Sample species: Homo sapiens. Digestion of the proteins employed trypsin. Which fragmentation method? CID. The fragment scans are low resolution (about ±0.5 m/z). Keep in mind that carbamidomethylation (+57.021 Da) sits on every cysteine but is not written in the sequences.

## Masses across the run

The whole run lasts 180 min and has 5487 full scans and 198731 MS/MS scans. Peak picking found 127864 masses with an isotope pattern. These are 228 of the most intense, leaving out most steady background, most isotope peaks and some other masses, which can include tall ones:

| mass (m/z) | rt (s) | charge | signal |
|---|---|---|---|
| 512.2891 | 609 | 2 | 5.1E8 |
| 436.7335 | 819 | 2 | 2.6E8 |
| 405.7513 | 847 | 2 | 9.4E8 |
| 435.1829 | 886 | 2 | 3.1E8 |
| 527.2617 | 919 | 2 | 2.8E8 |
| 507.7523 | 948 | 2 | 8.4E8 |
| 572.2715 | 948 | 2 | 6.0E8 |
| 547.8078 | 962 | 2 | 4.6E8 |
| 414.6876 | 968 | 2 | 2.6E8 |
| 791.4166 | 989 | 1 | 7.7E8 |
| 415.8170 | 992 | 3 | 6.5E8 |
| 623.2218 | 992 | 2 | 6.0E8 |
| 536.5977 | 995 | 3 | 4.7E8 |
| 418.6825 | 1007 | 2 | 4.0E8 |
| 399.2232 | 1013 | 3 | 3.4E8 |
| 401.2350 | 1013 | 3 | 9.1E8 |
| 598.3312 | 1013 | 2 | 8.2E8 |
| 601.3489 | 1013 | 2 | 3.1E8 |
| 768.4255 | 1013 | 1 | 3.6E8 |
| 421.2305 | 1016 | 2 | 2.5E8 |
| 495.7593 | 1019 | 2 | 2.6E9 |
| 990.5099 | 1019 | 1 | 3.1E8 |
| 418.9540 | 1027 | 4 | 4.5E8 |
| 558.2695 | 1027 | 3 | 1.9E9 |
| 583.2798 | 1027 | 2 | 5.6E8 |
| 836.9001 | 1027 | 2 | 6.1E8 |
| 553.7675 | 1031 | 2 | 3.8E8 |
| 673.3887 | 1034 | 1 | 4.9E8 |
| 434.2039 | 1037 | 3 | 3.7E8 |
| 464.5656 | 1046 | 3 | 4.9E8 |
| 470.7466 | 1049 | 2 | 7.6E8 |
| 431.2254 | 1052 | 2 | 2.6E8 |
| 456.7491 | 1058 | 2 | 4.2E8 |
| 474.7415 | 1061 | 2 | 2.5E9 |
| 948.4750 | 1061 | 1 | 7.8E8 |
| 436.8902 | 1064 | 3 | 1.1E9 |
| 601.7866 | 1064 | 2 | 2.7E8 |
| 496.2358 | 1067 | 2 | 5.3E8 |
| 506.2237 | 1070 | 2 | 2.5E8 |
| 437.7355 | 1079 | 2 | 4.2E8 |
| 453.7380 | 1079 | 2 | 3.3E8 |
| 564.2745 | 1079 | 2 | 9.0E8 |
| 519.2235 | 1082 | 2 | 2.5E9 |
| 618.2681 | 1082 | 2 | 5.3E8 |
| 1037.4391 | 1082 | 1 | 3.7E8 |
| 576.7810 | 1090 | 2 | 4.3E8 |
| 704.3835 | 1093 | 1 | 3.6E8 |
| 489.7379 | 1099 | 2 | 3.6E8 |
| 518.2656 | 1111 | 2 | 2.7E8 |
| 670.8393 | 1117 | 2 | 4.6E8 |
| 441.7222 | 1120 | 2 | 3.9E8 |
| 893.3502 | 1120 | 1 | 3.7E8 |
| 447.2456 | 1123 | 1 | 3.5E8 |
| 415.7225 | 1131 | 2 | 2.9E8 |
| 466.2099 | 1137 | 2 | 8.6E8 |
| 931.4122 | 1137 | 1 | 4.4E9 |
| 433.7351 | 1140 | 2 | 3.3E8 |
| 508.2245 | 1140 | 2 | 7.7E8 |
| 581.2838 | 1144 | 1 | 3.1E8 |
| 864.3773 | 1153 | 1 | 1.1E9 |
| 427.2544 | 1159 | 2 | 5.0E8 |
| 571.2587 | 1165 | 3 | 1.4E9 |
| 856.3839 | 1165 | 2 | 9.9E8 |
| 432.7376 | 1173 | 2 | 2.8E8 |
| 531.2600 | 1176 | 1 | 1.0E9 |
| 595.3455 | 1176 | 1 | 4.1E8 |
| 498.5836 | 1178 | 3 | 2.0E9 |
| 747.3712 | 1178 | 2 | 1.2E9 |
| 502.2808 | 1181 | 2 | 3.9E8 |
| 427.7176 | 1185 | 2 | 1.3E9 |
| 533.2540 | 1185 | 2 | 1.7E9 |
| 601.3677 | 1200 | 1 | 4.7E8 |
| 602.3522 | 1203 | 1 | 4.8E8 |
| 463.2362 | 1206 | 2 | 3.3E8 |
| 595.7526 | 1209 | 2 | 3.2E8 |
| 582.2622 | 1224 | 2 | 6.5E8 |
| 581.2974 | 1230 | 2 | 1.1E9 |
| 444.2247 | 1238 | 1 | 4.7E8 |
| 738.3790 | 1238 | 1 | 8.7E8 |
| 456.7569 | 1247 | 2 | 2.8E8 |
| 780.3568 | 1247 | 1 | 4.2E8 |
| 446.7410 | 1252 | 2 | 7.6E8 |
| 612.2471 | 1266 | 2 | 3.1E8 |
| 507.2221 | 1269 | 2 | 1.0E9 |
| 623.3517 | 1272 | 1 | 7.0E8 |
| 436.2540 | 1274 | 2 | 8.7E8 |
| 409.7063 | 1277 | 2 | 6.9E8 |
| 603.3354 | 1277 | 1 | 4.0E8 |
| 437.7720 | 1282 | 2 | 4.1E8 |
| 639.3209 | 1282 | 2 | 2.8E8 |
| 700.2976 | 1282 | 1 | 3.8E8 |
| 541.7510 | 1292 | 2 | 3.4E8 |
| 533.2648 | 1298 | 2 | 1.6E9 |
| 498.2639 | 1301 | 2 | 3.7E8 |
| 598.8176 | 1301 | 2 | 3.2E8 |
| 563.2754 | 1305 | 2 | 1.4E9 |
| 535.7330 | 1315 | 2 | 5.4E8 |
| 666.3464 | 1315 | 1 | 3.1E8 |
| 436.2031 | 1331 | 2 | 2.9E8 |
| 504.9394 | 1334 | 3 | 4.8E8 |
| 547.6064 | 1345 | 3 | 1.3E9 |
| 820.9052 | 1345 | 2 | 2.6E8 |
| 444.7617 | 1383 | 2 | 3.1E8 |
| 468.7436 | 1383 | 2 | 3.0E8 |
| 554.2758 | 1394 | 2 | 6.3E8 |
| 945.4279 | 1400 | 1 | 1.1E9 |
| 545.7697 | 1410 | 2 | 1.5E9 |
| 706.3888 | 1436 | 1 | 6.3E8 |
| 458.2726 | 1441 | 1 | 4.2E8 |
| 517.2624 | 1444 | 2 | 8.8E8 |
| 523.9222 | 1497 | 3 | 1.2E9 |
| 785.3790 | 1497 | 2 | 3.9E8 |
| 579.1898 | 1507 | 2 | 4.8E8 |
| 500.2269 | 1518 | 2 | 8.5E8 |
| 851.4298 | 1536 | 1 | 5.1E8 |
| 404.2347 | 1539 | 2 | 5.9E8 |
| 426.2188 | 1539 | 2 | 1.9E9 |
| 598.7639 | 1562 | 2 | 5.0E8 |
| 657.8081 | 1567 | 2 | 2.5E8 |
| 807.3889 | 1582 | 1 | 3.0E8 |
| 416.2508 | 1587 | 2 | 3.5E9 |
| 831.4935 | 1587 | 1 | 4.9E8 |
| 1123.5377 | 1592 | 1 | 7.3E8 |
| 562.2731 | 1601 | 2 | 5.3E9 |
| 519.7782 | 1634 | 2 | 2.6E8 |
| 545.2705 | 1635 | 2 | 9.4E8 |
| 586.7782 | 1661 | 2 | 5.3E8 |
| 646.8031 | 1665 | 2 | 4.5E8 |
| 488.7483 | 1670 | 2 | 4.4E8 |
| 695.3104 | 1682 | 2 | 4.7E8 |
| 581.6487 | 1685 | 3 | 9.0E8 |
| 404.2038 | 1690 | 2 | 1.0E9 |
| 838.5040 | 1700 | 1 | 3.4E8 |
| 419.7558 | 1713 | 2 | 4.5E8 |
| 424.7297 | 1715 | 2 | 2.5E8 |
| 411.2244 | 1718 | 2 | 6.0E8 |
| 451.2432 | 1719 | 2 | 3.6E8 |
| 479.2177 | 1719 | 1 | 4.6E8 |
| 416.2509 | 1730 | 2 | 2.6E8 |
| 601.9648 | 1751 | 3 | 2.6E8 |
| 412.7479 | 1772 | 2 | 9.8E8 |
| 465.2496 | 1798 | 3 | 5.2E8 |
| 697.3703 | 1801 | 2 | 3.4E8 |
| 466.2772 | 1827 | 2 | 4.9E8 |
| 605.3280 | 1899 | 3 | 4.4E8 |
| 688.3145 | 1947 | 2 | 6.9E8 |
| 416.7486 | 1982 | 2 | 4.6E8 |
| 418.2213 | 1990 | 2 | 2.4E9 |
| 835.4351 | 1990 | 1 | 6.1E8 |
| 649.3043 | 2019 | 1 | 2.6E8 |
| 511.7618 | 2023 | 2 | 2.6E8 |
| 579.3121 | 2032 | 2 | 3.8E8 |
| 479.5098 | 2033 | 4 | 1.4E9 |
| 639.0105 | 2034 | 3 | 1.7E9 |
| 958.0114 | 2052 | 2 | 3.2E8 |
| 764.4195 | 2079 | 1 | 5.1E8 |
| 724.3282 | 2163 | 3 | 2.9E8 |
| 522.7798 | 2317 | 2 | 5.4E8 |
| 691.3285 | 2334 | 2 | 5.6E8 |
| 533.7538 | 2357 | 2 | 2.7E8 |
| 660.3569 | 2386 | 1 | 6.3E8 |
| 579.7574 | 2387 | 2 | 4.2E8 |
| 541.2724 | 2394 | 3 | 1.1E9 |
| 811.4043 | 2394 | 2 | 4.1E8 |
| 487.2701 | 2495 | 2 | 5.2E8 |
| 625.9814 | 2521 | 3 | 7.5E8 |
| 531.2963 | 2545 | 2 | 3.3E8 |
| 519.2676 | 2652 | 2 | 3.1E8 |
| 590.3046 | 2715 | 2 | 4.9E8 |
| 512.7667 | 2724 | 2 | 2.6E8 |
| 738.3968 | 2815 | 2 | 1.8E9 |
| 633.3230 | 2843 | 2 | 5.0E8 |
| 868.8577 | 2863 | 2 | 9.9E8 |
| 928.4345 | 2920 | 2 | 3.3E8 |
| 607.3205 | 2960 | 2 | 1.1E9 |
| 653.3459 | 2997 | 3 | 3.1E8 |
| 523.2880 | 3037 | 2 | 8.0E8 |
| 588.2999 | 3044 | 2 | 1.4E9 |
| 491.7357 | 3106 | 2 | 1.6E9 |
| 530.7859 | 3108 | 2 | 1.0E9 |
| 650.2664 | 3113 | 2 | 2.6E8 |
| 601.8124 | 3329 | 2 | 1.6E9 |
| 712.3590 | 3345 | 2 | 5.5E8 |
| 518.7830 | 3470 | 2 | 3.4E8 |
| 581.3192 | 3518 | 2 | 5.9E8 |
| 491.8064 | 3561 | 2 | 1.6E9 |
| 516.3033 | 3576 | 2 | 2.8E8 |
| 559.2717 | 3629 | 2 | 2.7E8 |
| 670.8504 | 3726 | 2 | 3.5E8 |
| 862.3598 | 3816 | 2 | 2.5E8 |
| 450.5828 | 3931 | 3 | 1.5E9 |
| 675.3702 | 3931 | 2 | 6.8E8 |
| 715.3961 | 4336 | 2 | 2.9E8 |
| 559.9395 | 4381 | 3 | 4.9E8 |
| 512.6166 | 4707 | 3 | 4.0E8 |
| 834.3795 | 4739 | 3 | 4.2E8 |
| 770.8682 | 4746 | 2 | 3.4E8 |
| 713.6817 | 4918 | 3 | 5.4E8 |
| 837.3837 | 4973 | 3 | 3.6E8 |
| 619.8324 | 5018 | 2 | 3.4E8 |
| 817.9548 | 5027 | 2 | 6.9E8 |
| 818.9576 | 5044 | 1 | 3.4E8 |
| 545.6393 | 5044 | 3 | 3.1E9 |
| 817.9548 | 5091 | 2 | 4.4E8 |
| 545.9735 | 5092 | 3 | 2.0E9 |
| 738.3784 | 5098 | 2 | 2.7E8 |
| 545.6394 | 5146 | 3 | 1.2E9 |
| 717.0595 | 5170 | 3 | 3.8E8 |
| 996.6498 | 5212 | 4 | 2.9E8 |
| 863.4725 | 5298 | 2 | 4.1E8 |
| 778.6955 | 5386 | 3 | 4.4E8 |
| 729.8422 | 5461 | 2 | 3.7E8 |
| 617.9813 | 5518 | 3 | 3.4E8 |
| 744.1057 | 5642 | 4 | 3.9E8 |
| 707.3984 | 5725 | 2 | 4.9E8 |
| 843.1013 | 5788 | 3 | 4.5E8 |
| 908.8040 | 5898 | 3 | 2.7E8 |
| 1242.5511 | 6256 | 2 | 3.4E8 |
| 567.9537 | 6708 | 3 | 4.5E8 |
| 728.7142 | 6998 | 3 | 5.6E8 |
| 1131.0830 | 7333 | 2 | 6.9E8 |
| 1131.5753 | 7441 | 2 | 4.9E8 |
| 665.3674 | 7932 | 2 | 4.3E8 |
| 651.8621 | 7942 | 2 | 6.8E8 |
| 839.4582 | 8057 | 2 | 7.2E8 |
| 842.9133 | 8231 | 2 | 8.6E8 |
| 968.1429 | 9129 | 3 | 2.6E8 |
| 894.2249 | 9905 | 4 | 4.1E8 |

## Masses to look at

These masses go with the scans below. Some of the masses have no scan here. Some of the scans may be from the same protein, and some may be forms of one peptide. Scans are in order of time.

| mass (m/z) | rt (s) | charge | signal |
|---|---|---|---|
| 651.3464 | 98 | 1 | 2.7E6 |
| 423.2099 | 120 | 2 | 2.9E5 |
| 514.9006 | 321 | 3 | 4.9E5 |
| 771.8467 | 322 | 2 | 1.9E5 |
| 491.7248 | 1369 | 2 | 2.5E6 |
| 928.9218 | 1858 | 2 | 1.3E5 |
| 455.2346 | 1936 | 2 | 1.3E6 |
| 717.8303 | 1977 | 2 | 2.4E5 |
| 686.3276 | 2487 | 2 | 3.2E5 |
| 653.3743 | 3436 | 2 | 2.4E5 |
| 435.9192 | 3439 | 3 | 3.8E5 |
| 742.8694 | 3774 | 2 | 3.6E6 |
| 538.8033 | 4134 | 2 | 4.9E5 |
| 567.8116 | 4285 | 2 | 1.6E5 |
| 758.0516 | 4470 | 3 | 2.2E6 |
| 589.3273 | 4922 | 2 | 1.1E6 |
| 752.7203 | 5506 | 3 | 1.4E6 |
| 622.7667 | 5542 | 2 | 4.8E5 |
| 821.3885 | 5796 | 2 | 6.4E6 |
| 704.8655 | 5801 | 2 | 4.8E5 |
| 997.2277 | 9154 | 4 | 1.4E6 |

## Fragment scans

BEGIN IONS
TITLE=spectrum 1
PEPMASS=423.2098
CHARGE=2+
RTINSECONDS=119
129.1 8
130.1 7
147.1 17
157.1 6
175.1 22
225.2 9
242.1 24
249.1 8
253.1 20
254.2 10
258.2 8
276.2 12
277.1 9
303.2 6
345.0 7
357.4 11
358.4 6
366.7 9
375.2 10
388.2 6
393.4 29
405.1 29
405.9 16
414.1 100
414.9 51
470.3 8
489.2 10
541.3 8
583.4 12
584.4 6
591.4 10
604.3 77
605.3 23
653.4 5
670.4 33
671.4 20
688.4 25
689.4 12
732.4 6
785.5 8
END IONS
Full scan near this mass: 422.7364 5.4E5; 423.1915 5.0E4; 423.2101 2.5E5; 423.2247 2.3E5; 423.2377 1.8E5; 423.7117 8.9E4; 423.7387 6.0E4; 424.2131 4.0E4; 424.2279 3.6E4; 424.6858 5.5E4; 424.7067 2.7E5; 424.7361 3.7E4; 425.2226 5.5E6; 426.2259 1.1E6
Hits:
  IQDGEQR (confidence 99%)
From: Complement C3 (C3, P01024)
Fragment assignments:
604.3,y5
242.1,b2
605.3,y5 M+1
175.1,y1
357.4,b3
489.2,y4
225.2,b2-17
366.7,y6(2+)
157.1,y1-18
732.4,y6
303.2,y2
653.4,b6-18

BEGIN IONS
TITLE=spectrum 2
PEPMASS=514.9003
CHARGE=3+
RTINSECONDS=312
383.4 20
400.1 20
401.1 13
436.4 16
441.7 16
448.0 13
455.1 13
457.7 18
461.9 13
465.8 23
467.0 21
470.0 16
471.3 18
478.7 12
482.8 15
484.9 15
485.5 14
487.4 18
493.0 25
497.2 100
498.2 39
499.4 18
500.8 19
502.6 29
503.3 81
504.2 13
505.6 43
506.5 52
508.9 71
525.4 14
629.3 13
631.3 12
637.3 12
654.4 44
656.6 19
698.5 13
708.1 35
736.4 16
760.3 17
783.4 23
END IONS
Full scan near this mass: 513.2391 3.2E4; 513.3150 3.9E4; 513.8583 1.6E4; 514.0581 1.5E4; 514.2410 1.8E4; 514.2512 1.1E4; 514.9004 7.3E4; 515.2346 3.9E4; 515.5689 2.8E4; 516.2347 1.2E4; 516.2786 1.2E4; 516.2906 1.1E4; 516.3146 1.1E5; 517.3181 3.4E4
Hits:
  ACRDQEEEYKSK (confidence 99%)
From: Keratin, type II cytoskeletal 78 (KRT78, Q8N1N4) (or a close relative), a common contaminant
Fragment assignments:
503.3,b4
508.9,precursor-18(3+)
654.4,y5
783.4,y6
656.6,y10(2+)
760.3,b6
736.4,y11(2+)
525.4,y4
504.2,b4 M+1
631.3,b5

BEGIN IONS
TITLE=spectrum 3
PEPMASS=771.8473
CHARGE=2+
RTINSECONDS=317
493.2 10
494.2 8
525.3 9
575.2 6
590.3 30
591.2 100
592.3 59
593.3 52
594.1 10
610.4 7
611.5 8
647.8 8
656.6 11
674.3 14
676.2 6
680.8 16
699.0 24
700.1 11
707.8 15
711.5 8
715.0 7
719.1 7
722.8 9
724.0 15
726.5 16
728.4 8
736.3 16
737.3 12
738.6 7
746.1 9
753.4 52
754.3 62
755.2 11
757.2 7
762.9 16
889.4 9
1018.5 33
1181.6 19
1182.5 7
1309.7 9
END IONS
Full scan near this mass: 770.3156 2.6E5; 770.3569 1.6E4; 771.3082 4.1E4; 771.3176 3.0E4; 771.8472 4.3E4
Hits:
  ACRDQEEEYKSK (confidence 99%)
From: Keratin, type II cytoskeletal 78 (KRT78, Q8N1N4) (or a close relative), a common contaminant
Fragment assignments:
591.2,b9(2+)
1018.5,b8
699.0,b11(2+)
1181.6,b9
762.9,precursor-18(2+)
656.6,y10(2+)
1309.7,b10
525.3,y4
889.4,b7
1182.5,b9 M+1

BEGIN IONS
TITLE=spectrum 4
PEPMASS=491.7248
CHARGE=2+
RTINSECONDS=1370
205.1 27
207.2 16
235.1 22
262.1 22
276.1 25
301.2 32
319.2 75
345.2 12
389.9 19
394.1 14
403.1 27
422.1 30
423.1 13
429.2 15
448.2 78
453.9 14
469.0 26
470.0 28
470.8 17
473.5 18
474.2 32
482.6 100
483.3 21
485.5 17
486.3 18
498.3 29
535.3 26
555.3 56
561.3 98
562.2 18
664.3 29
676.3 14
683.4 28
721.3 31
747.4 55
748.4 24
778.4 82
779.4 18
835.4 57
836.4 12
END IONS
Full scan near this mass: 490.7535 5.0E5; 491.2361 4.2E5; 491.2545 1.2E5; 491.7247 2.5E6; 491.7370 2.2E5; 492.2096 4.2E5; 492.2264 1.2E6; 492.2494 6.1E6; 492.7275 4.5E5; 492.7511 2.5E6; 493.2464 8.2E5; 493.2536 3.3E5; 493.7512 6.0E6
Hits:
  FGGCLEGSR (confidence 99%)
From: Keratin, type II cytoskeletal 78 (KRT78, Q8N1N4) (or a close relative), a common contaminant
Fragment assignments:
482.6,precursor-18(2+)
561.3,y5
778.4,y7
448.2,y4
319.2,y3
835.4,y8
301.2,y3-18
721.3,y6
422.1,b4
664.3,b6
205.1,b2
535.3,b5
262.1,y2 or b3
389.9,y7(2+)
562.2,y5 M+1
779.4,y7 M+1
394.1,a4
836.4,y8 M+1

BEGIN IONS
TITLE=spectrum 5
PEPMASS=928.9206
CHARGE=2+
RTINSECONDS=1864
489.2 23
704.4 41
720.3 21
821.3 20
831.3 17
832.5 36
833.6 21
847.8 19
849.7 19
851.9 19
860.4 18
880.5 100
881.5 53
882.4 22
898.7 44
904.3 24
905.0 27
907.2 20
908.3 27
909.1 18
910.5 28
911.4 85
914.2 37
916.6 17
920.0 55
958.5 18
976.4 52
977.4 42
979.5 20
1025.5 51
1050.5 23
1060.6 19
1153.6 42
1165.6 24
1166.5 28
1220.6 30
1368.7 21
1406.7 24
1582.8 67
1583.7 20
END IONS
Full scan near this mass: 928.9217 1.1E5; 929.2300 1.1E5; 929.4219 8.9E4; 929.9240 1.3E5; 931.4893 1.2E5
Hits:
  HGQQWCEVQSQVDQK (confidence 99%)
From: UL16-binding protein 3 (ULBP3, Q9BZM4)
Fragment assignments:
1582.8,b13
920.0,precursor-18(2+)
1025.5,b8
1153.6,b9
704.4,y6
832.5,y7
1220.6,y10
1406.7,y11
489.2,y4
1368.7,b11
833.6,y7 M+1
1583.7,b13 M+1
1060.6,y9
860.4,y14(2+)

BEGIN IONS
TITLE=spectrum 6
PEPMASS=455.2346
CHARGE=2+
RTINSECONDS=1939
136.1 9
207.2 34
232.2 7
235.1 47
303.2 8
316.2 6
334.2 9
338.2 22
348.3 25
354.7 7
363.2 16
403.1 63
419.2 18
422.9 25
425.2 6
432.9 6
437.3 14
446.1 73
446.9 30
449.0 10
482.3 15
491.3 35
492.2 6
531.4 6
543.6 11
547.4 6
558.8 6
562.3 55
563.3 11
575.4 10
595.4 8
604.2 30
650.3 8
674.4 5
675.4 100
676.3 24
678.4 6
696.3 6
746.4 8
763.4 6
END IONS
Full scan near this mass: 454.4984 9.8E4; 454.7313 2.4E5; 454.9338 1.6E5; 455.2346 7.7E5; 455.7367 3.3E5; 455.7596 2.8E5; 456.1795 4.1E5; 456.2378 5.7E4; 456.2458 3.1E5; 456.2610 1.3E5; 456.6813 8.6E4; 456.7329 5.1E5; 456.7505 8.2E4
Hits:
  YALAQMGR (confidence 99%)
From: Complement C3 (C3, P01024)
Fragment assignments:
675.4,y6
446.1,precursor-18(2+)
562.3,y5
235.1,b2
491.3,y4
207.2,a2
348.3,b3
676.3,y6 M+1
338.2,y6(2+)
419.2,b4
363.2,y3
563.3,y5 M+1
746.4,y7
650.3,a6
232.2,y2
547.4,b5
678.4,b6
492.2,y4 M+1

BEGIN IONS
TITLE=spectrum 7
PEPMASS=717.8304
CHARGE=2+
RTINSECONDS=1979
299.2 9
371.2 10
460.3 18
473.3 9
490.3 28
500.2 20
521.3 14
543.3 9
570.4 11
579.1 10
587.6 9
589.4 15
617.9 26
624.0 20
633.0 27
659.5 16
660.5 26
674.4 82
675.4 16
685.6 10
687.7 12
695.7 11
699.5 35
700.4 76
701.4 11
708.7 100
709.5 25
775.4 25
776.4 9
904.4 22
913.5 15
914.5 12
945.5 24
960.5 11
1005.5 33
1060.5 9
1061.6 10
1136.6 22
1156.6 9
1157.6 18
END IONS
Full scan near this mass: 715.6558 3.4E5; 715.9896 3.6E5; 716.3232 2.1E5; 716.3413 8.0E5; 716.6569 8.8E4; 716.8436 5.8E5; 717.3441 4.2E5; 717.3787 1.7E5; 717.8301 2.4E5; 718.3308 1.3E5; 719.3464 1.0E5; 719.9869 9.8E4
Hits:
  VAQMTEDAVDAER (confidence 99%)
From: Complement C3 (C3, P01024)
Fragment assignments:
708.7,precursor-18(2+)
1005.5,y9
490.3,y4
633.0,y11(2+)
660.5,y6
775.4,y7 or b7
945.5,b9
1136.6,y10
904.4,y8
589.4,y5
299.2,b3
473.3,y4-17
1060.5,b10

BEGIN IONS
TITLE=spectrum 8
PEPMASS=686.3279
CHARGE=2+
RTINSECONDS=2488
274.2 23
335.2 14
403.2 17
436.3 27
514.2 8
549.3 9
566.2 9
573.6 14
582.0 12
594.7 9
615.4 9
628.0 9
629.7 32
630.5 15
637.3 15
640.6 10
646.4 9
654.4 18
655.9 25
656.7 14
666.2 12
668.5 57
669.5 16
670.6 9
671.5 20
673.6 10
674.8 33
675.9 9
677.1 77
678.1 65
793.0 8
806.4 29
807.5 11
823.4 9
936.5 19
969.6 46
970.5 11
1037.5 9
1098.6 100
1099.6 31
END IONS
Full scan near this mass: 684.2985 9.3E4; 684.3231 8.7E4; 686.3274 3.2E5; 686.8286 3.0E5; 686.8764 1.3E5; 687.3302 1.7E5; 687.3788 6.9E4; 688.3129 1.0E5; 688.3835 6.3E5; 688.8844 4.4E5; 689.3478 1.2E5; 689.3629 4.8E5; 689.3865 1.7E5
Hits:
  LCEYQELTSTK (confidence 99%)
From: Keratin, type II cytoskeletal 78 (KRT78, Q8N1N4) (or a close relative), a common contaminant
Fragment assignments:
1098.6,y9
677.1,precursor-18(2+)
969.6,y8
629.7,y10(2+)
1099.6,y9 M+1
806.4,y7
436.3,y4
274.2,b2
936.5,b7
403.2,b3
335.2,y3
970.5,y8 M+1
807.5,y7 M+1
823.4,b6
549.3,y5
566.2,b4
1037.5,b8

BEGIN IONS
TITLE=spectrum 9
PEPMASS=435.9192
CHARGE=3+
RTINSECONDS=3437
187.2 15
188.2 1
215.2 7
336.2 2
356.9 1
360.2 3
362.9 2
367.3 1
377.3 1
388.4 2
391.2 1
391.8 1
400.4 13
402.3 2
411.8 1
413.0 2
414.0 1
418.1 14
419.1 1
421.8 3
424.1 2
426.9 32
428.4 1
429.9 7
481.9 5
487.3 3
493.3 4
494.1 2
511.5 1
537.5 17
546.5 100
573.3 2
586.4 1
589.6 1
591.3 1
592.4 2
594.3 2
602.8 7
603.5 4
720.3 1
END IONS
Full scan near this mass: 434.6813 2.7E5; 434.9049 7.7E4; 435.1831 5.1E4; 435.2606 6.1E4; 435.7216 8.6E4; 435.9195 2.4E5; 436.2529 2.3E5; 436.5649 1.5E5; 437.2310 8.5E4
Hits:
  TLENDFVVLKK (confidence 99%)
From: Keratin, type II cytoskeletal 78 (KRT78, Q8N1N4) (or a close relative), a common contaminant
Fragment assignments:
546.5,y9(2+)
537.5,y9-18(2+)
187.2,a2
602.8,y10(2+)
215.2,b2
481.9,y8(2+)
487.3,y4
573.3,b5

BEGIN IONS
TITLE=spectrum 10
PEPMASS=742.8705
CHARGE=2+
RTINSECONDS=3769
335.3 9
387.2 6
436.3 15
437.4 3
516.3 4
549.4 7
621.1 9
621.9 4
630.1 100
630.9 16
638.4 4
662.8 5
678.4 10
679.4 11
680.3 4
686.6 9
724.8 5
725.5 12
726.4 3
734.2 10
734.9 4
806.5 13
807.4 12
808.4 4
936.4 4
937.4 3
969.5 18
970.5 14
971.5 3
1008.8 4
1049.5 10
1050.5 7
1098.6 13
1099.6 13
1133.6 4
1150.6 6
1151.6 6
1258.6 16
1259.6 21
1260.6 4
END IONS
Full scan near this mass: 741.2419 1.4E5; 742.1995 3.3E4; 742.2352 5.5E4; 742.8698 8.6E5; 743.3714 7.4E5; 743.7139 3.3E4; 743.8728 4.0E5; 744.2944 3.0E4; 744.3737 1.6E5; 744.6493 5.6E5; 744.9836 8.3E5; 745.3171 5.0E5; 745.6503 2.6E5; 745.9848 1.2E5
Compared with scan 8, the neutral mass is about 113.09 Da heavier. Recurring here: that scan's y3, y4, y5, y7, y8, y9 and y10(2+). Shifted by that mass: that scan's b2 to 387.2 (b3 here), b3 to 516.3 (b4 here), b4 to 679.4 (b5 here), b6 to 936.4 (b7 here), b7 to 1049.5 (b8 here).
Hits:
  LLCEYQELTSTK (confidence 99%)
From: Keratin, type II cytoskeletal 78 (KRT78, Q8N1N4) (or a close relative), a common contaminant
Fragment assignments:
630.1,y10(2+)
969.5,y8
1258.6,y10
436.3,y4
970.5,y8 M+1
1098.6,y9
806.5,y7
807.4,b6
679.4,b5
734.2,precursor-18(2+)
1049.5,b8
678.4,y6
686.6,y11(2+)
335.3,y3
1050.5,b8 M+1
549.4,y5
1150.6,b9
387.2,b3
1151.6,b9 M+1
516.3,b4
936.4,b7
808.4,b6 M+1
680.3,b5 M+1
1133.6,b9-17
437.4,y4 M+1
937.4,b7 M+1

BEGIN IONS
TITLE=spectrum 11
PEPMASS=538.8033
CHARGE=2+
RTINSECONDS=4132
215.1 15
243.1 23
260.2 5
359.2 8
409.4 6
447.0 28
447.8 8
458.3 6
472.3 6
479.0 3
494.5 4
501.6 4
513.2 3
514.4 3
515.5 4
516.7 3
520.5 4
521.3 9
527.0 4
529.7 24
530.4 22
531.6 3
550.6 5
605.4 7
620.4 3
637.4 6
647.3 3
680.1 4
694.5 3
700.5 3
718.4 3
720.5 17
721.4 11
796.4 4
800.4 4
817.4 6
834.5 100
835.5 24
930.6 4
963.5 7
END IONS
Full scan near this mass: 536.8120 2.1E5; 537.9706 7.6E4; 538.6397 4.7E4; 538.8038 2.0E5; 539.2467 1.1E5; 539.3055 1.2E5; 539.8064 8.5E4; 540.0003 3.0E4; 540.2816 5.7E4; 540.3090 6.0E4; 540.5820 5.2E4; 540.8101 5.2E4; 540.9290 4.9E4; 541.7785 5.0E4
Hits:
  LENDFVVLK (confidence 99%)
From: Keratin, type II cytoskeletal 78 (KRT78, Q8N1N4) (or a close relative), a common contaminant
Fragment assignments:
834.5,y7
835.5,y7 M+1
529.7,precursor-18(2+)
243.1,b2
720.5,y6
215.1,a2
359.2,y3
605.4,y5
963.5,y8
472.3,b4
458.3,y4
260.2,y2
930.6,b8
800.4,b7-17
718.4,b6
700.5,b6-18

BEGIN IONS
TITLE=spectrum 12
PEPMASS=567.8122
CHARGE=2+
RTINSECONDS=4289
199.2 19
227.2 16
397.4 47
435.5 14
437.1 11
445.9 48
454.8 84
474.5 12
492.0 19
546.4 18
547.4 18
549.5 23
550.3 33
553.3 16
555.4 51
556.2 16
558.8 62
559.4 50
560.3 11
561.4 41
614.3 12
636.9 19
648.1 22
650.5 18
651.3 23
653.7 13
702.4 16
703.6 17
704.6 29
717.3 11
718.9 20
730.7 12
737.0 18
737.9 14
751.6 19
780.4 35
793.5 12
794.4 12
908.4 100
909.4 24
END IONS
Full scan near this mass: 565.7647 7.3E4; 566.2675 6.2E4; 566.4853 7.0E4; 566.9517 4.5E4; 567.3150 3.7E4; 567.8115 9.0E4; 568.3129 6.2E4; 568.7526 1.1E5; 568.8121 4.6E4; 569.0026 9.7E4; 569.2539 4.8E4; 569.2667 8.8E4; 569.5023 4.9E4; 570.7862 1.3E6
Hits:
  LIQETDFLR (confidence 99%)
Fragment assignments:
908.4,y7
454.8,y7(2+)
558.8,precursor-18(2+)
780.4,y6
550.3,y4
909.4,y7 M+1
651.3,y5
199.2,a2
227.2,b2

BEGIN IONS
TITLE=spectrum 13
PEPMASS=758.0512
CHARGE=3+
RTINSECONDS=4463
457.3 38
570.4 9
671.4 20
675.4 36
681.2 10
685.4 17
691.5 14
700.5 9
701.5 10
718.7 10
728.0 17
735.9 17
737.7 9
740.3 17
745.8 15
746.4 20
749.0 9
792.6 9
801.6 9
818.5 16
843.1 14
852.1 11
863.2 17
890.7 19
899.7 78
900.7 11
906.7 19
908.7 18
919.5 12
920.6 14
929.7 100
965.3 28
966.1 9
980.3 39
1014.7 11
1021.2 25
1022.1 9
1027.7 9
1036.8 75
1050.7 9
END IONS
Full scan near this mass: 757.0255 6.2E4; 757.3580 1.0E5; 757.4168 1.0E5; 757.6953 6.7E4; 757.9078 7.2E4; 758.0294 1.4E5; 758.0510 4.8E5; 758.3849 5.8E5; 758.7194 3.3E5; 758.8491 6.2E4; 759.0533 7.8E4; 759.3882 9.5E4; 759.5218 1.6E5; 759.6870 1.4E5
Hits:
  TVLTPATNHM(ox)GN(deam)VTFTIPANR (confidence 65%)
  TVLTPATN(deam)HM(ox)GNVTFTIPANR (confidence 20%)
Localization is not certain.
From: Complement C3 (C3, P01024)
Fragment assignments under the best match:
929.7,y17(2+)
899.7,b17-18(2+)
1036.8,y19(2+)
980.3,y18(2+)
457.3,y4
671.4,y6
908.7,b17(2+)
728.0,b14(2+)
818.5,y7
691.5,y19(3+)
843.1,b16-18(2+)
919.5,y8
852.1,b16(2+)
570.4,y5 or b11(2+)
801.6,b15(2+)
792.6,b15-18(2+)

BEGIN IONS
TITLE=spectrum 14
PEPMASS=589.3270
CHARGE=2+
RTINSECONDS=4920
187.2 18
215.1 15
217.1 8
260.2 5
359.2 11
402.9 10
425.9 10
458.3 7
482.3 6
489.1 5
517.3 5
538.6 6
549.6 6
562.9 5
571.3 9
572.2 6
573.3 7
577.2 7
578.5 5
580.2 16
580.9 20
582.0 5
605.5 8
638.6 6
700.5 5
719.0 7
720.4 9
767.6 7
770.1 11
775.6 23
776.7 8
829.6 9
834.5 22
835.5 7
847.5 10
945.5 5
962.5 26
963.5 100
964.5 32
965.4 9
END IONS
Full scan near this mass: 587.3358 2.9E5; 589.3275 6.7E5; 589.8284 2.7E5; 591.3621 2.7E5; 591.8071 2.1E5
Relative to scan 11, this peptide measures about 101.05 Da heavier. Recurring here: scan 11's y2, y3, y5, y7 and y8. Shifted by that mass: scan 11's b4 to 573.3 (b5 here).
Hits:
  TLENDFVVLK (confidence 99%)
From: Keratin, type II cytoskeletal 78 (KRT78, Q8N1N4) (or a close relative), a common contaminant
Fragment assignments:
963.5,y8
964.5,y8 M+1
834.5,y7
187.2,a2
580.2,precursor-18(2+)
215.1,b2
359.2,y3
720.4,b6 or y6
605.5,y5
573.3,b5
835.5,y7 M+1
482.3,y8(2+)
260.2,y2
945.5,y8-18

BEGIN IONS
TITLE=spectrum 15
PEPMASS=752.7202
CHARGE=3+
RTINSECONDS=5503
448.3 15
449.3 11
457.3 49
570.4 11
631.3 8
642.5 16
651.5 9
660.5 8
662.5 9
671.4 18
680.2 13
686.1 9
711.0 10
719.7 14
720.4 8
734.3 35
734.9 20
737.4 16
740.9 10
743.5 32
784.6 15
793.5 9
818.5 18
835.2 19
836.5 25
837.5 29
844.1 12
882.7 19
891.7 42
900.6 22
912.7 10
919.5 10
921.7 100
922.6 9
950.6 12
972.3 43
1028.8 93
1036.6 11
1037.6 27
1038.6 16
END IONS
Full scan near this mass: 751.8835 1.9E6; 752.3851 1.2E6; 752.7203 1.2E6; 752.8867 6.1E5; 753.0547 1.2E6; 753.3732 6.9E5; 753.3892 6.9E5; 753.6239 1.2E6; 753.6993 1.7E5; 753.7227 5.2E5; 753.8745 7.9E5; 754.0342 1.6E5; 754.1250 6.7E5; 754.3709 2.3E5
Hits:
  TVLTPATNHMGN(deam)VTFTIPANR (confidence 55%)
  TVLTPATN(deam)HMGNVTFTIPANR (confidence 30%)
Localization is not certain.
From: Complement C3 (C3, P01024)
Fragment assignments under the best match:
921.7,y17(2+)
1028.8,y19(2+)
457.3,y4
972.3,y18(2+)
891.7,b17-18(2+)
837.5,y15(2+)
900.6,b17(2+)
835.2,b16-18(2+)
671.4,y6
818.5,y7
784.6,b15-18(2+)
844.1,b16(2+)
570.4,y5
919.5,y8
711.0,b14-18(2+)
793.5,b15(2+)
660.5,b13-18(2+)

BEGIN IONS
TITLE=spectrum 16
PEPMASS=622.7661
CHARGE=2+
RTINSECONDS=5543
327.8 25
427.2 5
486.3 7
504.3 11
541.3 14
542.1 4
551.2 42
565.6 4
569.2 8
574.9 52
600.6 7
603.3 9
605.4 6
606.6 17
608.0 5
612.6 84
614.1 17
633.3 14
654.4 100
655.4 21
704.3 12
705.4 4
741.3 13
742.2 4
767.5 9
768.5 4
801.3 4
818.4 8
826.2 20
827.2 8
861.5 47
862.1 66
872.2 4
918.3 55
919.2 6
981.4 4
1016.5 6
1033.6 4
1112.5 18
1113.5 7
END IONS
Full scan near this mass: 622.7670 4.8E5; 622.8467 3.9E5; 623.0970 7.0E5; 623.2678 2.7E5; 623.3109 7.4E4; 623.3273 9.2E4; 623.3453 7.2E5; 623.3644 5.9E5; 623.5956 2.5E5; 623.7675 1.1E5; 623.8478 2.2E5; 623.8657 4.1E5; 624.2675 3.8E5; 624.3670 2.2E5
Hits:
  AGDFLEANYMN (confidence 99%)
From: Complement C3 (C3, P01024)
Fragment assignments:
1112.5,b10
541.3,y4
633.3,b6
741.3,y6
704.3,b7
504.3,b5
818.4,b8
1113.5,b10 M+1
486.3,b5-18
605.4,a6
427.2,y3
981.4,b9
705.4,b7 M+1
801.3,b8-17
742.2,y6 M+1
542.1,y4 M+1

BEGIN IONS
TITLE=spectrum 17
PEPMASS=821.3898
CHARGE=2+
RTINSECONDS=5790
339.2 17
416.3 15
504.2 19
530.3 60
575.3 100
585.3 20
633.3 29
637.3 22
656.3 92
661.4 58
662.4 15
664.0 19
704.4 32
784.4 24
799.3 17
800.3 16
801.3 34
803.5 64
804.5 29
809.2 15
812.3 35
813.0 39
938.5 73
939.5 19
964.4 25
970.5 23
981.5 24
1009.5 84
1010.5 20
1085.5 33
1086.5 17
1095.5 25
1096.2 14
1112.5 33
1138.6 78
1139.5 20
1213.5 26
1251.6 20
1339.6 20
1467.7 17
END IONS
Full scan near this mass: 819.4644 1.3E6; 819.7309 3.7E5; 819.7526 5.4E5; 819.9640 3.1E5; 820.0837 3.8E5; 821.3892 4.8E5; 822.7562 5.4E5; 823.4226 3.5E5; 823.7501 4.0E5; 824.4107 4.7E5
Against scan 16, the neutral mass is about 397.25 Da heavier. The peaks in common include that scan's b5, b6, b7, b9 and b10. Shifted by that mass: scan 16's y4 to 938.5 (y7 here), y6 to 1138.6 (y9 here).
Hits:
  AGDFLEANYMNLQR (confidence 99%)
From: Complement C3 (C3, P01024)
Fragment assignments:
1009.5,y8
1138.6,y9
938.5,y7
530.3,y4
661.4,y5
812.3,precursor-18(2+)
1112.5,b10
704.4,b7
633.3,b6
964.4,b9-17
1095.5,b10-17
981.5,b9
1139.5,y9 M+1
1010.5,y8 M+1
1251.6,y10
1339.6,b12
504.2,b5
939.5,y7 M+1
1467.7,b13
662.4,y5 M+1
416.3,y3

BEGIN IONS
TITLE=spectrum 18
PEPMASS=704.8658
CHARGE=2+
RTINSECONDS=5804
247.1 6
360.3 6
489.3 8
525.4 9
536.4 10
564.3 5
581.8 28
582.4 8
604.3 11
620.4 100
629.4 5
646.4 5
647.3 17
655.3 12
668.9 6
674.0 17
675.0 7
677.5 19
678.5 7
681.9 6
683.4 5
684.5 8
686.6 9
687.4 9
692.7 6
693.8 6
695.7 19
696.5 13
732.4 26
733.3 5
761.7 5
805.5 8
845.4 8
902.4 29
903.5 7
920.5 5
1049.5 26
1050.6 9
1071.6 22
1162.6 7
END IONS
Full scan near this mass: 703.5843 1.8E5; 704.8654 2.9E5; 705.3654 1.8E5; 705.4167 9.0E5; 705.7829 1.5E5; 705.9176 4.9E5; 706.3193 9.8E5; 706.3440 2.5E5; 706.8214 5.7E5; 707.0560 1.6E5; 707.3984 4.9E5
Against scan 1, this peptide measures about 563.31 Da heavier. The peaks in common include that scan's y5 and y6. Shifted by that mass: scan 1's b2 to 805.5 (b7 here), b3 to 920.5 (b8 here).
Hits:
  FVIFGIQDGEQR (confidence 99%)
From: Complement C3 (C3, P01024)
Fragment assignments:
902.4,y8
581.8,y10(2+)
1049.5,y9
732.4,y6
677.5,b6
695.7,precursor-18(2+)
604.3,y5
536.4,a5
525.4,y9(2+)
1050.6,y9 M+1
845.4,y7
805.5,b7
1162.6,y10
678.5,b6 M+1
247.1,b2
360.3,b3
733.3,y6 M+1
920.5,b8
564.3,b5

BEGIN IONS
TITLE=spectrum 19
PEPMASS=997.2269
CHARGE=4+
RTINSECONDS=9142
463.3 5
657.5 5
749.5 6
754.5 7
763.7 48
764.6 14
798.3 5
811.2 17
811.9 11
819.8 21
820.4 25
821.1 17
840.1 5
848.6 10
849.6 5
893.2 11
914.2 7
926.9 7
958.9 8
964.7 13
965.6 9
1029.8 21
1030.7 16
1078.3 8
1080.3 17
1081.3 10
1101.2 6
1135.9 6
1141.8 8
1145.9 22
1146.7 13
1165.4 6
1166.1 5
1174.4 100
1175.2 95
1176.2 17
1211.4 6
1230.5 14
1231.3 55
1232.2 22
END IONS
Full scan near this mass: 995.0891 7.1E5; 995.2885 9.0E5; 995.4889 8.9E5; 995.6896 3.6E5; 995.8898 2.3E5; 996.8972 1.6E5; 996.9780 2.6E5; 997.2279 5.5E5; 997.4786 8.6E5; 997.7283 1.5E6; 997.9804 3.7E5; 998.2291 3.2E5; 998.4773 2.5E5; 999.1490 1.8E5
Hits:
  HLIVTPSGCGEQN(deam)MIGMTPTVIAVHYLDETEQWEK picked at isotope +1 (confidence 85%)
From: Complement C3 (C3, P01024)
Fragment assignments:
1174.4,y20(2+)
763.7,b14(2+)
820.4,y6
1145.9,y19(2+)
1029.8,y17(2+)
819.8,b15(2+)
821.1,y21(3+)
1080.3,y18(2+)
1230.5,y21(2+)
964.7,b18(2+)
848.6,b16(2+)
914.2,b17(2+)
463.3,b4

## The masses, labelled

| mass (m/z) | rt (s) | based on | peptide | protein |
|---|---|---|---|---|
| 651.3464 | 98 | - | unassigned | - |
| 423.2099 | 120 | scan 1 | IQDGEQR | C3 |
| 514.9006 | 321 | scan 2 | ACRDQEEEYKSK | KRT78 (or a close relative), a contaminant |
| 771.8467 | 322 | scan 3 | ACRDQEEEYKSK | KRT78 (or a close relative), a contaminant |
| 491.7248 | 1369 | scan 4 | FGGCLEGSR | KRT78 (or a close relative), a contaminant |
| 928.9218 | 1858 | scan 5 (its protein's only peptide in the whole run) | HGQQWCEVQSQVDQK | ULBP3 (rests on one peptide) |
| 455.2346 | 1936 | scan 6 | YALAQMGR | C3 |
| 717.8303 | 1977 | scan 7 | VAQMTEDAVDAER | C3 |
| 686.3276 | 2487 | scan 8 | LCEYQELTSTK | KRT78 (or a close relative), a contaminant |
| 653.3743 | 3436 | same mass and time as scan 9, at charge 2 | TLENDFVVLKK | KRT78 (or a close relative), a contaminant |
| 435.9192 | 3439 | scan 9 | TLENDFVVLKK | KRT78 (or a close relative), a contaminant |
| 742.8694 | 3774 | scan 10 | LLCEYQELTSTK | KRT78 (or a close relative), a contaminant |
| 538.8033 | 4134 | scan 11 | LENDFVVLK | KRT78 (or a close relative), a contaminant |
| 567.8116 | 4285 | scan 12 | LIQETDFLR | - |
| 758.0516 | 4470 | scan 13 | TVLTPATNHM(ox)GN(deam)VTFTIPANR (site uncertain) | C3 |
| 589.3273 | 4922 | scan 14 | TLENDFVVLK | KRT78 (or a close relative), a contaminant |
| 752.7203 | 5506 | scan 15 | TVLTPATNHMGN(deam)VTFTIPANR (site uncertain) | C3 |
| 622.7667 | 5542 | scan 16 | AGDFLEANYMN | C3 |
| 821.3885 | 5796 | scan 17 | AGDFLEANYMNLQR | C3 |
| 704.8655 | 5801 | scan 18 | FVIFGIQDGEQR | C3 |
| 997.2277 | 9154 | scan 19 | HLIVTPSGCGEQN(deam)MIGMTPTVIAVHYLDETEQWEK picked at isotope +1 | C3 |

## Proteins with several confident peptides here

- Scans 1, 6, 7, 13, 15, 16, 17, 18 and 19: 8 peptides of Complement C3 (C3, P01024). These scans cover residues 74-94, 270-281, 987-999, 1002-1036, 1172-1185 and 1194-1201 of its 1663 residues.
- Scans 2, 3, 4, 8, 9, 10, 11 and 14: 7 peptides of Keratin, type II cytoskeletal 78 (KRT78, Q8N1N4), a common contaminant. These scans cover residues 44-52, 189-200, 210-220 and 392-403 of its 520 residues.